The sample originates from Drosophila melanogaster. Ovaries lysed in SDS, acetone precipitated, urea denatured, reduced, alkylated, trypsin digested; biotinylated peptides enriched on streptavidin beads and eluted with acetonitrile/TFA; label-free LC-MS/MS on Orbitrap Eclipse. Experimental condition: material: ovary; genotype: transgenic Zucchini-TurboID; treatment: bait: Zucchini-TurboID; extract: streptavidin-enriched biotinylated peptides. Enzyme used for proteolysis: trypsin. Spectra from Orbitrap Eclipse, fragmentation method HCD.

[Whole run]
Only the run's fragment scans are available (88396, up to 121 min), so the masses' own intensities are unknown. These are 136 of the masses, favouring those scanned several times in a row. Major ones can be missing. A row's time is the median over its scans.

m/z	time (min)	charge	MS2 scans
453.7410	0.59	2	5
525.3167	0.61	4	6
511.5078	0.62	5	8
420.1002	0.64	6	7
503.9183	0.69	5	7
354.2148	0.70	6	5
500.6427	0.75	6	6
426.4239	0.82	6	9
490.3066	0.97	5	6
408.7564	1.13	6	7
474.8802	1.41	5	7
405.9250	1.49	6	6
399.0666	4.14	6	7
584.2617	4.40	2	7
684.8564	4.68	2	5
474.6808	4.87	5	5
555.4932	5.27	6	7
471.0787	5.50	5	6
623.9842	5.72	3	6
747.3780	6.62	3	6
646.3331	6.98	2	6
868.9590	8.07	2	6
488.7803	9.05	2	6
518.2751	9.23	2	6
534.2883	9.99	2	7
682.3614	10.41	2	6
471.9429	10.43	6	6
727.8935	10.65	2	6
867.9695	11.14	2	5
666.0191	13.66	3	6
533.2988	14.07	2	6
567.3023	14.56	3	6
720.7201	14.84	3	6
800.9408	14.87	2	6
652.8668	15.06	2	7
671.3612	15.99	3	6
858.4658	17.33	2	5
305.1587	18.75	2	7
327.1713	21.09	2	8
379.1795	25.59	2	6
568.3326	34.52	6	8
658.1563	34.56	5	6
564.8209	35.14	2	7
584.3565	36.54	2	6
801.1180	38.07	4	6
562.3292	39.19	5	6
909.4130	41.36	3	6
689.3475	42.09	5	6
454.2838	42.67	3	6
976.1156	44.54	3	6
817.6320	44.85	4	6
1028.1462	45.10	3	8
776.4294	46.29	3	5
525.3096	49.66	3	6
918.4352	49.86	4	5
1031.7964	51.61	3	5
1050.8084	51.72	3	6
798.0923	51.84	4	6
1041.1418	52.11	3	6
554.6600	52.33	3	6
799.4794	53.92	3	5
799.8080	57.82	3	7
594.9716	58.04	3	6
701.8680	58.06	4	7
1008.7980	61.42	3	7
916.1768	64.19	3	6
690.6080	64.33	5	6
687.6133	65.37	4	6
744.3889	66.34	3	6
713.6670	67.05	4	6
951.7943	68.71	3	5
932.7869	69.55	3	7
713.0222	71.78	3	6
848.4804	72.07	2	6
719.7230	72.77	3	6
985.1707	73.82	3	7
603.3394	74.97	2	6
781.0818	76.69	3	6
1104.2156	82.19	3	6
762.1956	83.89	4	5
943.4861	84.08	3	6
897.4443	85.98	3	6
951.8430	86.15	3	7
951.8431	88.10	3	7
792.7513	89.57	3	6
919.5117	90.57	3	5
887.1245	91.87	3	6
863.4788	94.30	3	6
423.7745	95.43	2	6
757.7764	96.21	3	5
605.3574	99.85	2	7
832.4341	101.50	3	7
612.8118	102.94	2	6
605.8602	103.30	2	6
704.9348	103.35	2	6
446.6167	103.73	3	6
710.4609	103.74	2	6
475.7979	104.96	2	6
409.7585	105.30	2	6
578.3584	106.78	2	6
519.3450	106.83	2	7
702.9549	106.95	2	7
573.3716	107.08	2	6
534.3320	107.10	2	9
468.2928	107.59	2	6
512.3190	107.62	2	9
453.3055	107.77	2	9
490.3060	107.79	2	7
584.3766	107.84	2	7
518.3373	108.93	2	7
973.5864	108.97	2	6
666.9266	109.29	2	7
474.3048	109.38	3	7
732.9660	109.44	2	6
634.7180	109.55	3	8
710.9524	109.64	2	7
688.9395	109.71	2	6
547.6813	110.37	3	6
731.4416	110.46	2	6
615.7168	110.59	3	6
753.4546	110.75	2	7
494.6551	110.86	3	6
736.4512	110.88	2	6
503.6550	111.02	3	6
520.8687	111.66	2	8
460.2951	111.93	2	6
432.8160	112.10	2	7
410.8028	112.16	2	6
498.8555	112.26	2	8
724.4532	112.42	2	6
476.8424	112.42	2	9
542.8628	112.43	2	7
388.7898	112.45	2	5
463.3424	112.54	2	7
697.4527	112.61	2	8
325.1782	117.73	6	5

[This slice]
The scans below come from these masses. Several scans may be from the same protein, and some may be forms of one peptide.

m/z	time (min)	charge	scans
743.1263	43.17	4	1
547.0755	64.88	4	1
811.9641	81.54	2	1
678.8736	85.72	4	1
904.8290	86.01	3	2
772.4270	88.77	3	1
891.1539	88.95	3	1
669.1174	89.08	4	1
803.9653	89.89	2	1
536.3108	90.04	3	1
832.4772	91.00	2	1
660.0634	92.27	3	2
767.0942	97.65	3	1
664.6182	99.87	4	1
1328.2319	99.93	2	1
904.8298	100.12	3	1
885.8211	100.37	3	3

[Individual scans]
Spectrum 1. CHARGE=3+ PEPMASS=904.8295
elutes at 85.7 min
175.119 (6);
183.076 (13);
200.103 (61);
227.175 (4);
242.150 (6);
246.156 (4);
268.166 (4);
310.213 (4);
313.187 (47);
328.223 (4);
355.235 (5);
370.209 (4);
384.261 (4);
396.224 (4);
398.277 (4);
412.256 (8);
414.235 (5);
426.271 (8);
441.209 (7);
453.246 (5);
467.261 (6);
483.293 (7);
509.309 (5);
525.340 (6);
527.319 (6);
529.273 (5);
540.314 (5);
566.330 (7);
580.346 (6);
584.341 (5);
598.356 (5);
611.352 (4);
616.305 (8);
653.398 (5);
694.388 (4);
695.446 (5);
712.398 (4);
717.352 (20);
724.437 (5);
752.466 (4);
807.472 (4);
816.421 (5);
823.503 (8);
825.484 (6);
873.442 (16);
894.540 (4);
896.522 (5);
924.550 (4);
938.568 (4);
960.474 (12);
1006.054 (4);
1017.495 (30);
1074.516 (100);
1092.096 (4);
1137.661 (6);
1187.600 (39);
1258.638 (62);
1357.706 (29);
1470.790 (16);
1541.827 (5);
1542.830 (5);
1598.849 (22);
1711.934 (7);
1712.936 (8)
Proposed sequence: not identified

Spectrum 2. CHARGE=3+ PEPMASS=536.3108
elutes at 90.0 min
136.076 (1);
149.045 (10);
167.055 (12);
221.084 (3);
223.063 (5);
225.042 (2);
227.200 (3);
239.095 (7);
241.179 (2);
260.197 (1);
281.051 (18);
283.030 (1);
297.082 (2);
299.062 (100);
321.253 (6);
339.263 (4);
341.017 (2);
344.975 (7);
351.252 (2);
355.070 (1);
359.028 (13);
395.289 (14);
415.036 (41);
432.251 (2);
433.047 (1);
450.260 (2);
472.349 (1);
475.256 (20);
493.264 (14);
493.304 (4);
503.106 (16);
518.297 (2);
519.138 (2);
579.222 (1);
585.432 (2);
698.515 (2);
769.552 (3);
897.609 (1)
Proposed sequence: YSNMTLQALLVLLK
Est. probability: 90%
Peak identities:
ion	m/z
y2	260.197
y4	472.349
y5	585.432
y6	698.515
y7	769.552
y8	897.609
b5-18	579.222
imm Y	136.076

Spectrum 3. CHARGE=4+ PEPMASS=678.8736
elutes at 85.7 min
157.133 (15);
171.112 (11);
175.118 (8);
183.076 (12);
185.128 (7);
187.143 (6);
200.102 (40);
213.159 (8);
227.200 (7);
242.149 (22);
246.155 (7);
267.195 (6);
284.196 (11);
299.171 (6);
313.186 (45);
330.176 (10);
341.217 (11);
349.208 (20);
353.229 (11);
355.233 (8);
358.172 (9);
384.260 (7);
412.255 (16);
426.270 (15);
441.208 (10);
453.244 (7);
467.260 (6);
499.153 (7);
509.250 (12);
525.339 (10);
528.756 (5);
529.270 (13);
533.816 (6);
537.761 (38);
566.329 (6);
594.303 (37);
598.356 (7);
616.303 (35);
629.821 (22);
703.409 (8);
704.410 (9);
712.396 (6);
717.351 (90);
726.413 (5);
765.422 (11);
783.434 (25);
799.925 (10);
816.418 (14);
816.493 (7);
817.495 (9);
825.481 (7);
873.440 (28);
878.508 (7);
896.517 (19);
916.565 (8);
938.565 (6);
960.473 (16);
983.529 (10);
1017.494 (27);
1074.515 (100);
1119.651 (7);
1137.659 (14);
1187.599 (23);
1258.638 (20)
Proposed sequence: unknown

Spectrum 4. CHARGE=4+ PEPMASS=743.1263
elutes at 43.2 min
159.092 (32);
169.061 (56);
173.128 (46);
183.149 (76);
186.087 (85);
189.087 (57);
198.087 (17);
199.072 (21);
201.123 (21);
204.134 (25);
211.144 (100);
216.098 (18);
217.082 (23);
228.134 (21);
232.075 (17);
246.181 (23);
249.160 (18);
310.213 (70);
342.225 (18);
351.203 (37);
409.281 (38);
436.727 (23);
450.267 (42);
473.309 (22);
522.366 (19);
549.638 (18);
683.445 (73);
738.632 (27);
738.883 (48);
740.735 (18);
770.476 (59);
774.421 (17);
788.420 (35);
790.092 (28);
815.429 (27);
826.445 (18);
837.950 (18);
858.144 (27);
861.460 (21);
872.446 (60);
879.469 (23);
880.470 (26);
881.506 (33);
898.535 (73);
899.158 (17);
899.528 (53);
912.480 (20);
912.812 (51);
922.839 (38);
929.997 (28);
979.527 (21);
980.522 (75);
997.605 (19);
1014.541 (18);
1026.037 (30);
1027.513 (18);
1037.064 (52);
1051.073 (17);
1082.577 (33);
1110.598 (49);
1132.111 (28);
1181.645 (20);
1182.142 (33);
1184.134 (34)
Proposed sequence: DTNGSQFFITTKQTSWLDGRHVVFGK
Est. probability: 99%
Peak identities:
ion	m/z
y2	204.134
y3	351.203
y4	450.267
y8	899.528
y9	1014.541
y14^2+	815.429
y15^2+	879.469
y16^2+	929.997
y17^2+	980.522
y18^2+	1037.064
y19^2+	1110.598
y19^3+	740.735
y20^2+	1184.134
y22^3+	861.460
y23^3+	880.470
b2	217.082
b2-18	199.072
a2	189.087
precursor-18^4+	738.632
imm W	159.092
precursor-18^4+ iso1	738.883

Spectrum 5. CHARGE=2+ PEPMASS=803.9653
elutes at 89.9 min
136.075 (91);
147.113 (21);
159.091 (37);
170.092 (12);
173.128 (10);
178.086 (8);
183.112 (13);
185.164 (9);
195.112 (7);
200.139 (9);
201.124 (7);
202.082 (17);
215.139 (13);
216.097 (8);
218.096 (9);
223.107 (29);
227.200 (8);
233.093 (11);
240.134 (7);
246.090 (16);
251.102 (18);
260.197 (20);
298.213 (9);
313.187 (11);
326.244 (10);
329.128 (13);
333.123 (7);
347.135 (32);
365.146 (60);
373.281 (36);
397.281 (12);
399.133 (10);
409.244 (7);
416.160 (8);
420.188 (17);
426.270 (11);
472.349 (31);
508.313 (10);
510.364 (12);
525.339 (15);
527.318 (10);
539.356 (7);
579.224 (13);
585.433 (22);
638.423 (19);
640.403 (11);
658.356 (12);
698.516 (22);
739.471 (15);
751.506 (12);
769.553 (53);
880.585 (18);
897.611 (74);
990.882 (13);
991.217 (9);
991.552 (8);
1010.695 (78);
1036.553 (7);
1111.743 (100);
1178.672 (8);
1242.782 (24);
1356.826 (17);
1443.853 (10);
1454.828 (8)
Same neutral mass as scan 2, at another charge and at about the same time. Recurring here: that scan's y2, y4, y5, y6, y7 and y8.
Proposed sequence: YSNMTLQALLVLLK
Est. probability: 99%
Peak identities:
ion	m/z
y1	147.113
y2	260.197
y3	373.281
y4	472.349
y5	585.433
y6	698.516
y7	769.553
y8	897.611
y9	1010.695
y10	1111.743
y11	1242.782
y12	1356.826
y13	1443.853
b2	251.102
b3	365.146
y8-17	880.585
b2-18	233.093
b3-18	347.135
b5-18	579.224
a2	223.107
int. SN	202.082
int. TL	215.139
int. NM-28	218.096
int. NM	246.090
int. ALL	298.213
int. LQA	313.187
int. LLV	326.244
int. SNM	333.123
int. ALLV	397.281
int. LQAL	426.270
imm Y	136.075

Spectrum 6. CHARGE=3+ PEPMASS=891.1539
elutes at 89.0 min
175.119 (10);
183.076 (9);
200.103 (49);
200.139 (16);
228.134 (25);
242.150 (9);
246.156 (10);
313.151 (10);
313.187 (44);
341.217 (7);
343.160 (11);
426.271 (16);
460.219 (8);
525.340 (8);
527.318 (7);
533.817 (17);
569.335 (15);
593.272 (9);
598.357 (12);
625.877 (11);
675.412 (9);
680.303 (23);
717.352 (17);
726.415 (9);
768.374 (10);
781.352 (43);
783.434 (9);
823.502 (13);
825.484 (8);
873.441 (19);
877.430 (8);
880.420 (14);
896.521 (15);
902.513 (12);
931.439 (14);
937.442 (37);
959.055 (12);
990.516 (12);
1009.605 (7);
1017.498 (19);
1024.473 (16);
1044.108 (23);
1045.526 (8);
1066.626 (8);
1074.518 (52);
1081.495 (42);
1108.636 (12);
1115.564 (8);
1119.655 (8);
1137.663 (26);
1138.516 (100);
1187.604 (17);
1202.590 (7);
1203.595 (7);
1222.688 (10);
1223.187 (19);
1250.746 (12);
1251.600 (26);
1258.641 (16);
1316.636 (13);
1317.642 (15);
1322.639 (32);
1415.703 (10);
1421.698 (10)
Proposed sequence: AQLLTAGAGLLGALVAIGGSGVTSAM[+15.9949]EAR
Est. probability: 99%
Peak identities:
ion	m/z
y1	175.119
y2	246.156
y5	593.272
y6	680.303
y7	781.352
y8	880.420
y9	937.442
y10	1024.473
y11	1081.495
y12	1138.516
y13	1251.600
y14	1322.639
y15	1421.698
b2	200.103
b3	313.187
b4	426.271
b5	527.318
b6	598.357
b8	726.415
b9	783.434
b10	896.521
b11	1009.605
b12	1066.626
b13	1137.663
b14	1250.746
y7-64	717.352
y9-64	873.441
y9-18^2+	460.219
y11-64	1017.498
y12-64	1074.518
y13-64	1187.604
y14-64	1258.641
b2-17	183.076
b13-18	1119.655
int. IGG	228.134
int. QL	242.150
int. GLLG	341.217

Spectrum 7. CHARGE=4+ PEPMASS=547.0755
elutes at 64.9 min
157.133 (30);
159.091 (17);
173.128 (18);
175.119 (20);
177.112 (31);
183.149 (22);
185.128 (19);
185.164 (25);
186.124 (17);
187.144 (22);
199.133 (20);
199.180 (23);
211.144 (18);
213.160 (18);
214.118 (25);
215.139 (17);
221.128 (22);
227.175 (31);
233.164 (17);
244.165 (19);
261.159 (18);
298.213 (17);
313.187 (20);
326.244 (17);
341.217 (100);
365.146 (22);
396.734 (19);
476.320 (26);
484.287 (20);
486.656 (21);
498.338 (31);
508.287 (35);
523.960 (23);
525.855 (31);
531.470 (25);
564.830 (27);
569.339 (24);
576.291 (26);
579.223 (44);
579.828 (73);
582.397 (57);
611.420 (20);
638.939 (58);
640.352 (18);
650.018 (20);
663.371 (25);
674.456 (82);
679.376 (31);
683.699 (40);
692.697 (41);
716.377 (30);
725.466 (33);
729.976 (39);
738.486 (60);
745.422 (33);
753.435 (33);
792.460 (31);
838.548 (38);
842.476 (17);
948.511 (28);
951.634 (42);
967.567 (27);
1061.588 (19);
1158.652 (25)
Against scan 5, this peptide measures about 578.36 Da heavier. The peaks in common include that scan's b3. Shifted by that mass: that scan's y1 to 725.466 (y6 here), y2 to 838.548 (y7 here), y3 to 951.634 (y8 here).
Proposed sequence: YSNMTLQALLVLLKKQPPK
Est. probability: 99%
Peak identities:
ion	m/z
y2	244.165
y3	341.217
y6	725.466
y7	838.548
y8	951.634
y8^2+	476.320
y9^2+	525.855
y10^2+	582.397
y11^2+	638.939
y12^2+	674.456
y13^2+	738.486
b3	365.146
y13-17^2+	729.976
b5-18	579.223
int. ALL	298.213
int. LQA	313.187
int. LLV	326.244
int. LKKQ	498.338

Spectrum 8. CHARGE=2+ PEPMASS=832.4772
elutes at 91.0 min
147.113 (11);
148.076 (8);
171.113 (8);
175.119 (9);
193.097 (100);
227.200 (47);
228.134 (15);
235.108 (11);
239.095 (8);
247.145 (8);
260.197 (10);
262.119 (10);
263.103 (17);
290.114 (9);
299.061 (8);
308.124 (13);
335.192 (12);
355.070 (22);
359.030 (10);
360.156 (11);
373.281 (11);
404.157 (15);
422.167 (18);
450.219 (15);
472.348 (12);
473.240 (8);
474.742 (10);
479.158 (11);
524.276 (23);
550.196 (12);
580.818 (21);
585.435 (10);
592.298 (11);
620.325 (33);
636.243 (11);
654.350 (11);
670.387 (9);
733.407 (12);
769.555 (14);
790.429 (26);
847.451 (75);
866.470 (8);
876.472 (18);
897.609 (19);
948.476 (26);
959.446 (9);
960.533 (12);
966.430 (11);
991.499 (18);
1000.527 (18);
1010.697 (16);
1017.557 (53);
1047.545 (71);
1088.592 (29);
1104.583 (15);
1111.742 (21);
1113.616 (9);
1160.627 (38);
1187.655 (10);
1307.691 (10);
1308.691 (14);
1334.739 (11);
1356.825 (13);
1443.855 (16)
Relative to scan 5, this peptide measures about 57.02 Da heavier. Shared peaks include that scan's y4, y5, y7, y8, y9, y10, y12 and y13. Shifted by that mass: that scan's b2 to 308.124, b3 to 422.167.
Proposed sequence: [+57.0215]-YSNMTLQALLVLLK
Est. probability: 80%
Peak identities:
ion	m/z
y1	147.113
y2	260.197
y3	373.281
y4	472.348
y5	585.435
y7	769.555
y8	897.609
y9	1010.697
y10	1111.742
y12	1356.825
y13	1443.855
b2	308.124
b3	422.167
b8	966.430
b2-18	290.114
b3-18	404.157
b5-18	636.243
a1	193.097

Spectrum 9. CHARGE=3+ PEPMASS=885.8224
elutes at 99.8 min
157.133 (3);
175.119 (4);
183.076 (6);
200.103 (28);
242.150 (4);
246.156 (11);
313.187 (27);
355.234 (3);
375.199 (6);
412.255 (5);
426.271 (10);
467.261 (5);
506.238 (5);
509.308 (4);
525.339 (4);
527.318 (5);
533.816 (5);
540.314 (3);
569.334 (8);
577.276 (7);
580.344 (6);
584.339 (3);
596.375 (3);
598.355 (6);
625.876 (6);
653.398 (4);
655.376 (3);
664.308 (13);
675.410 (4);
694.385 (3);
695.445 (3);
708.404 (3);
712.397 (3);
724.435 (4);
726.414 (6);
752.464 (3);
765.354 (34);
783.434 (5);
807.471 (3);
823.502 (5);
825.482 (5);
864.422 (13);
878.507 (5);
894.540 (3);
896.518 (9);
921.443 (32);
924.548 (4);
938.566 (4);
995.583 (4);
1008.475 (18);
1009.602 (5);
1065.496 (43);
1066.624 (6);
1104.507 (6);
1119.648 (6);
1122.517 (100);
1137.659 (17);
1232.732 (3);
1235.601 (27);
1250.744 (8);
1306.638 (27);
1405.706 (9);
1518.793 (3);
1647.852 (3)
Compared with scan 6, the neutral mass is about 15.99 Da lighter. Recurring here: that scan's b9, b10, b11, b12, b13, b14, y1 and y2. Moved by the same mass: scan 6's y5 to 577.276, y6 to 664.308, y7 to 765.354, y8 to 864.422, y9 to 921.443.
Proposed sequence: AQLLTAGAGLLGALVAIGGSGVTSAMEAR
Est. probability: 99%
Peak identities:
ion	m/z
y1	175.119
y2	246.156
y3	375.199
y4	506.238
y5	577.276
y6	664.308
y7	765.354
y8	864.422
y9	921.443
y10	1008.475
y11	1065.496
y12	1122.517
y13	1235.601
y14	1306.638
y15	1405.706
y16	1518.793
b2	200.103
b3	313.187
b4	426.271
b5	527.318
b6	598.355
b7	655.376
b8	726.414
b9	783.434
b10	896.518
b11	1009.602
b12	1066.624
b13	1137.659
b14	1250.744
y12-18	1104.507
b2-17	183.076
b5-18	509.308
b6-18	580.344
b8-18	708.404
b10-18	878.507
b13-18	1119.648
b14-18	1232.732
int. QL	242.150
int. QLL	355.234

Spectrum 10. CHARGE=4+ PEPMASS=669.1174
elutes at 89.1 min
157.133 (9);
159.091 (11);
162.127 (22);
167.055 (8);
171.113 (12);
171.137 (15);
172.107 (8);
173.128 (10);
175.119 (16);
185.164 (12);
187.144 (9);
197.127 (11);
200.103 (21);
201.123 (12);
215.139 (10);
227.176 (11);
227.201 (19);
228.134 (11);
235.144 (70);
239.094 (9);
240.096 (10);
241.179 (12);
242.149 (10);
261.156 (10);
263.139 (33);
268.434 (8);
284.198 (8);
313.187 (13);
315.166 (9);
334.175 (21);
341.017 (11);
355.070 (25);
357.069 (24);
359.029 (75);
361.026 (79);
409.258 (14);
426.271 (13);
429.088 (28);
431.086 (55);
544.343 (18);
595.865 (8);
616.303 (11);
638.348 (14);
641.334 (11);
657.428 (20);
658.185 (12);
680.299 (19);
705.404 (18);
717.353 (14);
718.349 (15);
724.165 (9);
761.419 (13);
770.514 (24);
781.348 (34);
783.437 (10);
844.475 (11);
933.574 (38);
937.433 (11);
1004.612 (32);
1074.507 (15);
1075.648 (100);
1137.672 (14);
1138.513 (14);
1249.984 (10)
Proposed sequence: AQLLTAGAGLLGALVAIGGSGVTSAM[+15.9949]EAR at M+2
Est. probability: 90%
Peak identities:
ion	m/z
y1	175.119
y6	680.299
y7	781.348
y9	937.433
y12	1138.513
b2	200.103
b3	313.187
b4	426.271
b9	783.437
b13	1137.672
y6-64	616.303
y7-64	717.353
b7-17	638.348
a2	172.107

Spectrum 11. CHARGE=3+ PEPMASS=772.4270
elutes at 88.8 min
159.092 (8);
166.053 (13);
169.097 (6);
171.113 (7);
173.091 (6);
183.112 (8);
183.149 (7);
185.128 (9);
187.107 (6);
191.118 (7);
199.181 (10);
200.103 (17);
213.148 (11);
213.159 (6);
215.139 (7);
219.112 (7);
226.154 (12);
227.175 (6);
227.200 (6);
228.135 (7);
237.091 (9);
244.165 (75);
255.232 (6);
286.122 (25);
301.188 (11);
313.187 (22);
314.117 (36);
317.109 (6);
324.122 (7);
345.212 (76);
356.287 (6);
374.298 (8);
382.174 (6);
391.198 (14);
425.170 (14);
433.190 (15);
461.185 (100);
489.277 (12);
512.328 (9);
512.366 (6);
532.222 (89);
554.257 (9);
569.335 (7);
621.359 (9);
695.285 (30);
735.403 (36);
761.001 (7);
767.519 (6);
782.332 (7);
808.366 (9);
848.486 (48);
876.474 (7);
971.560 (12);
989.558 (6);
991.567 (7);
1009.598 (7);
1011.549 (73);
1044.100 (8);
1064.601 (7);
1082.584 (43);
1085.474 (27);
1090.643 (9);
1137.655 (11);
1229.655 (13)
Relative to scan 6, the neutral mass is about 356.18 Da lighter. Shared peaks include that scan's b2, b3, b11 and b13. Shifted by that mass: that scan's y5 to 237.091 (y2 here), y6 to 324.122 (y3 here), y7 to 425.170 (y4 here), y12 to 782.332 (y9 here).
Proposed sequence: AQLLTAGAGLLGALVAIGGSGVTSAM[+15.9949]
Est. probability: 90%
Peak identities:
ion	m/z
y1	166.053
y2	237.091
y3	324.122
y4	425.170
y9	782.332
b2	200.103
b3	313.187
b11	1009.598
b13	1137.655
y2-64	173.091

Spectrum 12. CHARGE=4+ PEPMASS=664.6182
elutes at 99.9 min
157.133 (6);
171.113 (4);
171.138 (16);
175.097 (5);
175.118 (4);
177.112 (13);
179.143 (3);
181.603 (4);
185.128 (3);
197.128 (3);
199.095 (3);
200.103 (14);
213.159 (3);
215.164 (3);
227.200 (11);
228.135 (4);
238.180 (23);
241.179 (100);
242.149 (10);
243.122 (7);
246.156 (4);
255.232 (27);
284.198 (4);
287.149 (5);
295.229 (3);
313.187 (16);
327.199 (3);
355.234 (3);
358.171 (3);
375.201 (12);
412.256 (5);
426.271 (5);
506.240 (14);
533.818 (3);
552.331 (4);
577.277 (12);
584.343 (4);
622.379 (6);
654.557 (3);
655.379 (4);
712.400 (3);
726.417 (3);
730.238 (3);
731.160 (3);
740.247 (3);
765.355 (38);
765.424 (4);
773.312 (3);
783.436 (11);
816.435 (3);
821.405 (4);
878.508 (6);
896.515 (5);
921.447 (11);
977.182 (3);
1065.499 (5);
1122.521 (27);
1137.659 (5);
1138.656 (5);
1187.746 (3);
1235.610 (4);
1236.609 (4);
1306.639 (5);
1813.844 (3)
The same neutral mass as scan 9, in a different charge state and at about the same time. Shared peaks include scan 9's y4, y5, y7, y9, y11, y12, y13 and y14.
Proposed sequence: AQLLTAGAGLLGALVAIGGSGVTSAMEAR
Est. probability: 99%
Peak identities:
ion	m/z
y1	175.118
y2	246.156
y3	375.201
y4	506.240
y5	577.277
y7	765.355
y9	921.447
y11	1065.499
y12	1122.521
y13	1235.610
y14	1306.639
b2	200.103
b3	313.187
b4	426.271
b7	655.379
b8	726.417
b9	783.436
b10	896.515
b13	1137.659
y3-17	358.171
b9-18	765.424
b10-18	878.508
int. IGG	228.135
int. AGL	242.149
int. GLL	284.198
int. QLL	355.234
b13 iso1	1138.656
y13 iso1	1236.609

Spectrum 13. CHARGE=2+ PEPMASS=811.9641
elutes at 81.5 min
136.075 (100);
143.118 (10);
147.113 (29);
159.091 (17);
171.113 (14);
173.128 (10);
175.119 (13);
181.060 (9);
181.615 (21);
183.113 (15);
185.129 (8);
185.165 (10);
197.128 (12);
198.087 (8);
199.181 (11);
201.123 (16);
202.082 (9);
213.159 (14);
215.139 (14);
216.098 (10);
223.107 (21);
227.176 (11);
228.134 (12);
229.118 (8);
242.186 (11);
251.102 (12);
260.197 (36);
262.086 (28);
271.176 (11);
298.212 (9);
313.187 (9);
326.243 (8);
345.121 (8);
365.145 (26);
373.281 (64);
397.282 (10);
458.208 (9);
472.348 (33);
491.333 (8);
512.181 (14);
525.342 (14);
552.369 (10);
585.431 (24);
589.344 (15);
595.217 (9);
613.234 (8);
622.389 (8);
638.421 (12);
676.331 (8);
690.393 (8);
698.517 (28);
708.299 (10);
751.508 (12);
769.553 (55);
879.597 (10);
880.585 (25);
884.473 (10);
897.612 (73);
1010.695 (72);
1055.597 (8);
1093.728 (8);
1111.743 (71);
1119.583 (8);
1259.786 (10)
Against scan 5, the neutral mass is about 16.00 Da heavier. Recurring here: scan 5's y3, y4, y5, y6, y7, y8, y9 and y10.
Proposed sequence: YSNM[+15.9949]TLQALLVLLK
Est. probability: 99%
Peak identities:
ion	m/z
y1	147.113
y2	260.197
y3	373.281
y4	472.348
y5	585.431
y6	698.517
y7	769.553
y8	897.612
y9	1010.695
y10	1111.743
b2	251.102
b3	365.145
b4	512.181
b5	613.234
y2-18	242.186
y8-17	880.585
y10-18	1093.728
b5-18	595.217
b6-18	708.299
a2	223.107
int. AL	185.129
int. LV-28	185.165
int. TL-18	197.128
int. LL-28	199.181
int. SN	202.082
int. LV	213.159
int. TL	215.139
int. LL	227.176
int. NM[+15.9949]	262.086
int. ALL	298.212
int. LQA	313.187
int. LLV	326.243
int. ALLV	397.282
imm Y	136.075

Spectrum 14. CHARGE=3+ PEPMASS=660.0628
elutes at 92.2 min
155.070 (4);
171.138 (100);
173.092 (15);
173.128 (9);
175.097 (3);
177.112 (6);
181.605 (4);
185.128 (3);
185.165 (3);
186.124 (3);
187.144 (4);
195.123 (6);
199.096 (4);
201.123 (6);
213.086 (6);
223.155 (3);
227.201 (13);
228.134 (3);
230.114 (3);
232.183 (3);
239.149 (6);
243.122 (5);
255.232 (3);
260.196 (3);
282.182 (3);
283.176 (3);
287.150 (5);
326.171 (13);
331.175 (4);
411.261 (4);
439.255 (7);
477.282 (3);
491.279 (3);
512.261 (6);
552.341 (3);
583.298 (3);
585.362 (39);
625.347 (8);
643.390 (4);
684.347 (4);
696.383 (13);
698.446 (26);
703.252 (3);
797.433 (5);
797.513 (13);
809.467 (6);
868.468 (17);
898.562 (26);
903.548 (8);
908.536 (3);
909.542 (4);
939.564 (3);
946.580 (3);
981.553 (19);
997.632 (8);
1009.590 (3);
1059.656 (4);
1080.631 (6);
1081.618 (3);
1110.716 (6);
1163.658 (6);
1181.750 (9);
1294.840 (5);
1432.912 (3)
Proposed sequence: TAGGFLHIALVTVLPDLLK
Est. probability: 99%
Peak identities:
ion	m/z
y2	260.196
y3^2+	187.144
y5	585.362
y6	698.446
y7	797.513
y8	898.562
y9	997.632
y10	1110.716
y11	1181.750
y12	1294.840
y17^2+	903.548
b2	173.092
b3	230.114
b7	684.347
b8	797.433
b9	868.468
b10	981.553
b10^2+	491.279
b12-18	1163.658
int. VT-28	173.128
int. IA	185.128
int. VT	201.123
int. PD	213.086
int. LPD	326.171
int. TVLP	411.261
int. LPDL	439.255

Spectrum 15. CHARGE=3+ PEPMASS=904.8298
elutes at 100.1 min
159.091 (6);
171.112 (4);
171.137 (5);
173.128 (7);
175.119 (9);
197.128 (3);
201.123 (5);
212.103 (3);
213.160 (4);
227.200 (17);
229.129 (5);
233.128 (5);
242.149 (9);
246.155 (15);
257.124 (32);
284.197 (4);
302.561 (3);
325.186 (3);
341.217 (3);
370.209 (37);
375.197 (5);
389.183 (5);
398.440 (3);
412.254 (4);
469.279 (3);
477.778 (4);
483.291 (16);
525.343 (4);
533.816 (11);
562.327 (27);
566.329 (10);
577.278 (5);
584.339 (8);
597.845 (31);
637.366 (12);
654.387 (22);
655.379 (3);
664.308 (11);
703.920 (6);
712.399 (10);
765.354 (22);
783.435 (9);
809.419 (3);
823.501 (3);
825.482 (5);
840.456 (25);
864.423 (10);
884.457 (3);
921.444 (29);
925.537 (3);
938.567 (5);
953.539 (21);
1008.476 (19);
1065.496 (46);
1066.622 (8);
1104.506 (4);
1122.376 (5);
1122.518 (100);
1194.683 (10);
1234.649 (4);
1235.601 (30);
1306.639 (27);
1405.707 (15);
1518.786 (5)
Relative to scan 9, this peptide measures about 57.02 Da heavier. Recurring here: that scan's y9, y10, y11, y12, y13, y14, y15 and y16. Shifted by that mass: that scan's b2 to 257.124, b3 to 370.209, b4 to 483.291, b5 to 584.339, b6 to 655.379.
Proposed sequence: [+57.0215]-AQLLTAGAGLLGALVAIGGSGVTSAMEAR
Est. probability: 70%
Peak identities:
ion	m/z
y1	175.119
y2	246.155
y3	375.197
y5	577.278
y6	664.308
y7	765.354
y8	864.423
y9	921.444
y10	1008.476
y11	1065.496
y12	1122.518
y13	1235.601
y14	1306.639
y15	1405.707
y16	1518.786
b2	257.124
b3	370.209
b4	483.291
b5	584.339
b6	655.379
b7	712.399
b8	783.435
b9	840.456
b10	953.539
b11	1066.622
b13	1194.683
y12-18	1104.506
b5-18	566.329
b6-18	637.366
a2	229.129
int. GL	171.112
int. VT-28	173.128
int. VT	201.123
int. LV	213.160
int. QL	242.149
int. GLL	284.197
int. GLLG	341.217

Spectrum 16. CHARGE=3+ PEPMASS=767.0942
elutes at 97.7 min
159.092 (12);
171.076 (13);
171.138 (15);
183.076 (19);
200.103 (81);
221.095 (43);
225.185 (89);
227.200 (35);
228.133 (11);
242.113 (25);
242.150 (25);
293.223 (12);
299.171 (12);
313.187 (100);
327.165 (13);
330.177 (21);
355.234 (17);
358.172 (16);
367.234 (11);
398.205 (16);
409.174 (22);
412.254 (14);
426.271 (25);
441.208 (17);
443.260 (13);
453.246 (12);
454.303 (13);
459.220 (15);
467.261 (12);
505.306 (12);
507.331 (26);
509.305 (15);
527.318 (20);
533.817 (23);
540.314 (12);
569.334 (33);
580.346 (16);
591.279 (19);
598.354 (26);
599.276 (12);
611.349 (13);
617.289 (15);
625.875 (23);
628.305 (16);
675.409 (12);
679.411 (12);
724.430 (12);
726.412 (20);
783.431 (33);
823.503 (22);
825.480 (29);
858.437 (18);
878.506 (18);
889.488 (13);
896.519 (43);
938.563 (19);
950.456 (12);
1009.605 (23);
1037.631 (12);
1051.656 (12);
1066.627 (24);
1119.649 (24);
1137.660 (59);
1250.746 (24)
Compared with scan 11, this peptide measures about 16.00 Da lighter. Shared peaks include scan 11's b2, b3, b11 and b13. Shifted by that mass: scan 11's y2 to 221.095, y4 to 409.174.
Proposed sequence: AQLLTAGAGLLGALVAIGGSGVTSAM
Est. probability: 99%
Peak identities:
ion	m/z
y2	221.095
y4	409.174
y11	950.456
b2	200.103
b3	313.187
b4	426.271
b5	527.318
b6	598.354
b8	726.412
b9	783.431
b10	896.519
b11	1009.605
b12	1066.627
b13	1137.660
b14	1250.746
b2-17	183.076
b5-18	509.305
b6-18	580.346
b10-18	878.506
b13-18	1119.649
int. IGG	228.133
int. QL	242.150
int. GAGL	299.171
int. QLL	355.234

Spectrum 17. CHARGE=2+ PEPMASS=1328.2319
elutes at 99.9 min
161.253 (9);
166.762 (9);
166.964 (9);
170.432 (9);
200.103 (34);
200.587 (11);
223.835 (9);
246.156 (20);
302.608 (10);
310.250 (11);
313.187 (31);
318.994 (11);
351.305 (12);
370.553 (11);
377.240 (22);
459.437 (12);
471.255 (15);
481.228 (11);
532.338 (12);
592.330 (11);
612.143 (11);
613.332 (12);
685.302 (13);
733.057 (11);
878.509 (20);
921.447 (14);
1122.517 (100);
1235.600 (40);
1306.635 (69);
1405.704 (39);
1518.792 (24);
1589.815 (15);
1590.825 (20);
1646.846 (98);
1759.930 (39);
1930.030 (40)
Same neutral mass as scan 9, at another charge and at about the same time. Recurring here: scan 9's b3, y2, y9, y12, y13, y14, y15 and y16.
Proposed sequence: AQLLTAGAGLLGALVAIGGSGVTSAMEAR
Est. probability: 90%
Peak identities:
ion	m/z
y2	246.156
y9	921.447
y12	1122.517
y13	1235.600
y14	1306.635
y15	1405.704
y16	1518.792
y17	1589.815
y18	1646.846
y19	1759.930
y21	1930.030
b2	200.103
b3	313.187
b10-18	878.509
y17 iso1	1590.825

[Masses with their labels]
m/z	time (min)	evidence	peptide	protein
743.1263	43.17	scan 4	DTNGSQFFITTKQTSWLDGRHVVFGK	Peptidyl-prolyl cis-trans isomerase (Q9W227)
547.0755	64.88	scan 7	YSNMTLQALLVLLKKQPPK	comt
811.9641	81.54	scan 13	YSNM[+15.9949]TLQALLVLLK	comt
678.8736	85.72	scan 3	not assigned	-
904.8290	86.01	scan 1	not assigned	-
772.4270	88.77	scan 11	AQLLTAGAGLLGALVAIGGSGVTSAM[+15.9949]	Zip99C
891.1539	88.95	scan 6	AQLLTAGAGLLGALVAIGGSGVTSAM[+15.9949]EAR	Zip99C
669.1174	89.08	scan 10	AQLLTAGAGLLGALVAIGGSGVTSAM[+15.9949]EAR at M+2	Zip99C
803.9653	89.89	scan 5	YSNMTLQALLVLLK	comt
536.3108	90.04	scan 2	YSNMTLQALLVLLK	comt
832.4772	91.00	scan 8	[+57.0215]-YSNMTLQALLVLLK (uncertain)	comt, if the peptide is right
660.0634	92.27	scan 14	TAGGFLHIALVTVLPDLLK	Zip99C
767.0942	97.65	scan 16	AQLLTAGAGLLGALVAIGGSGVTSAM	Zip99C
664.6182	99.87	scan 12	AQLLTAGAGLLGALVAIGGSGVTSAMEAR	Zip99C
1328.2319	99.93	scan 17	AQLLTAGAGLLGALVAIGGSGVTSAMEAR	Zip99C
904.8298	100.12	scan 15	[+57.0215]-AQLLTAGAGLLGALVAIGGSGVTSAMEAR (uncertain)	Zip99C, if the peptide is right
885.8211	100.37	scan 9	AQLLTAGAGLLGALVAIGGSGVTSAMEAR	Zip99C

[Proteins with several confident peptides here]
- Scans 2, 5, 7 and 13: 2 peptides of Vesicle-fusing ATPase 1 (comt, P46461). These scans cover residues 618-636 of its 745 residues. Scan 8 may belong here too.
- Scans 6, 9, 10, 11, 12, 14, 16 and 17: 3 peptides of Zinc transporter ZIP13 homolog (Zip99C, Q9VAF0). These scans cover residues 271-299 and 307-325 of its 355 residues. Scan 15 may belong here too.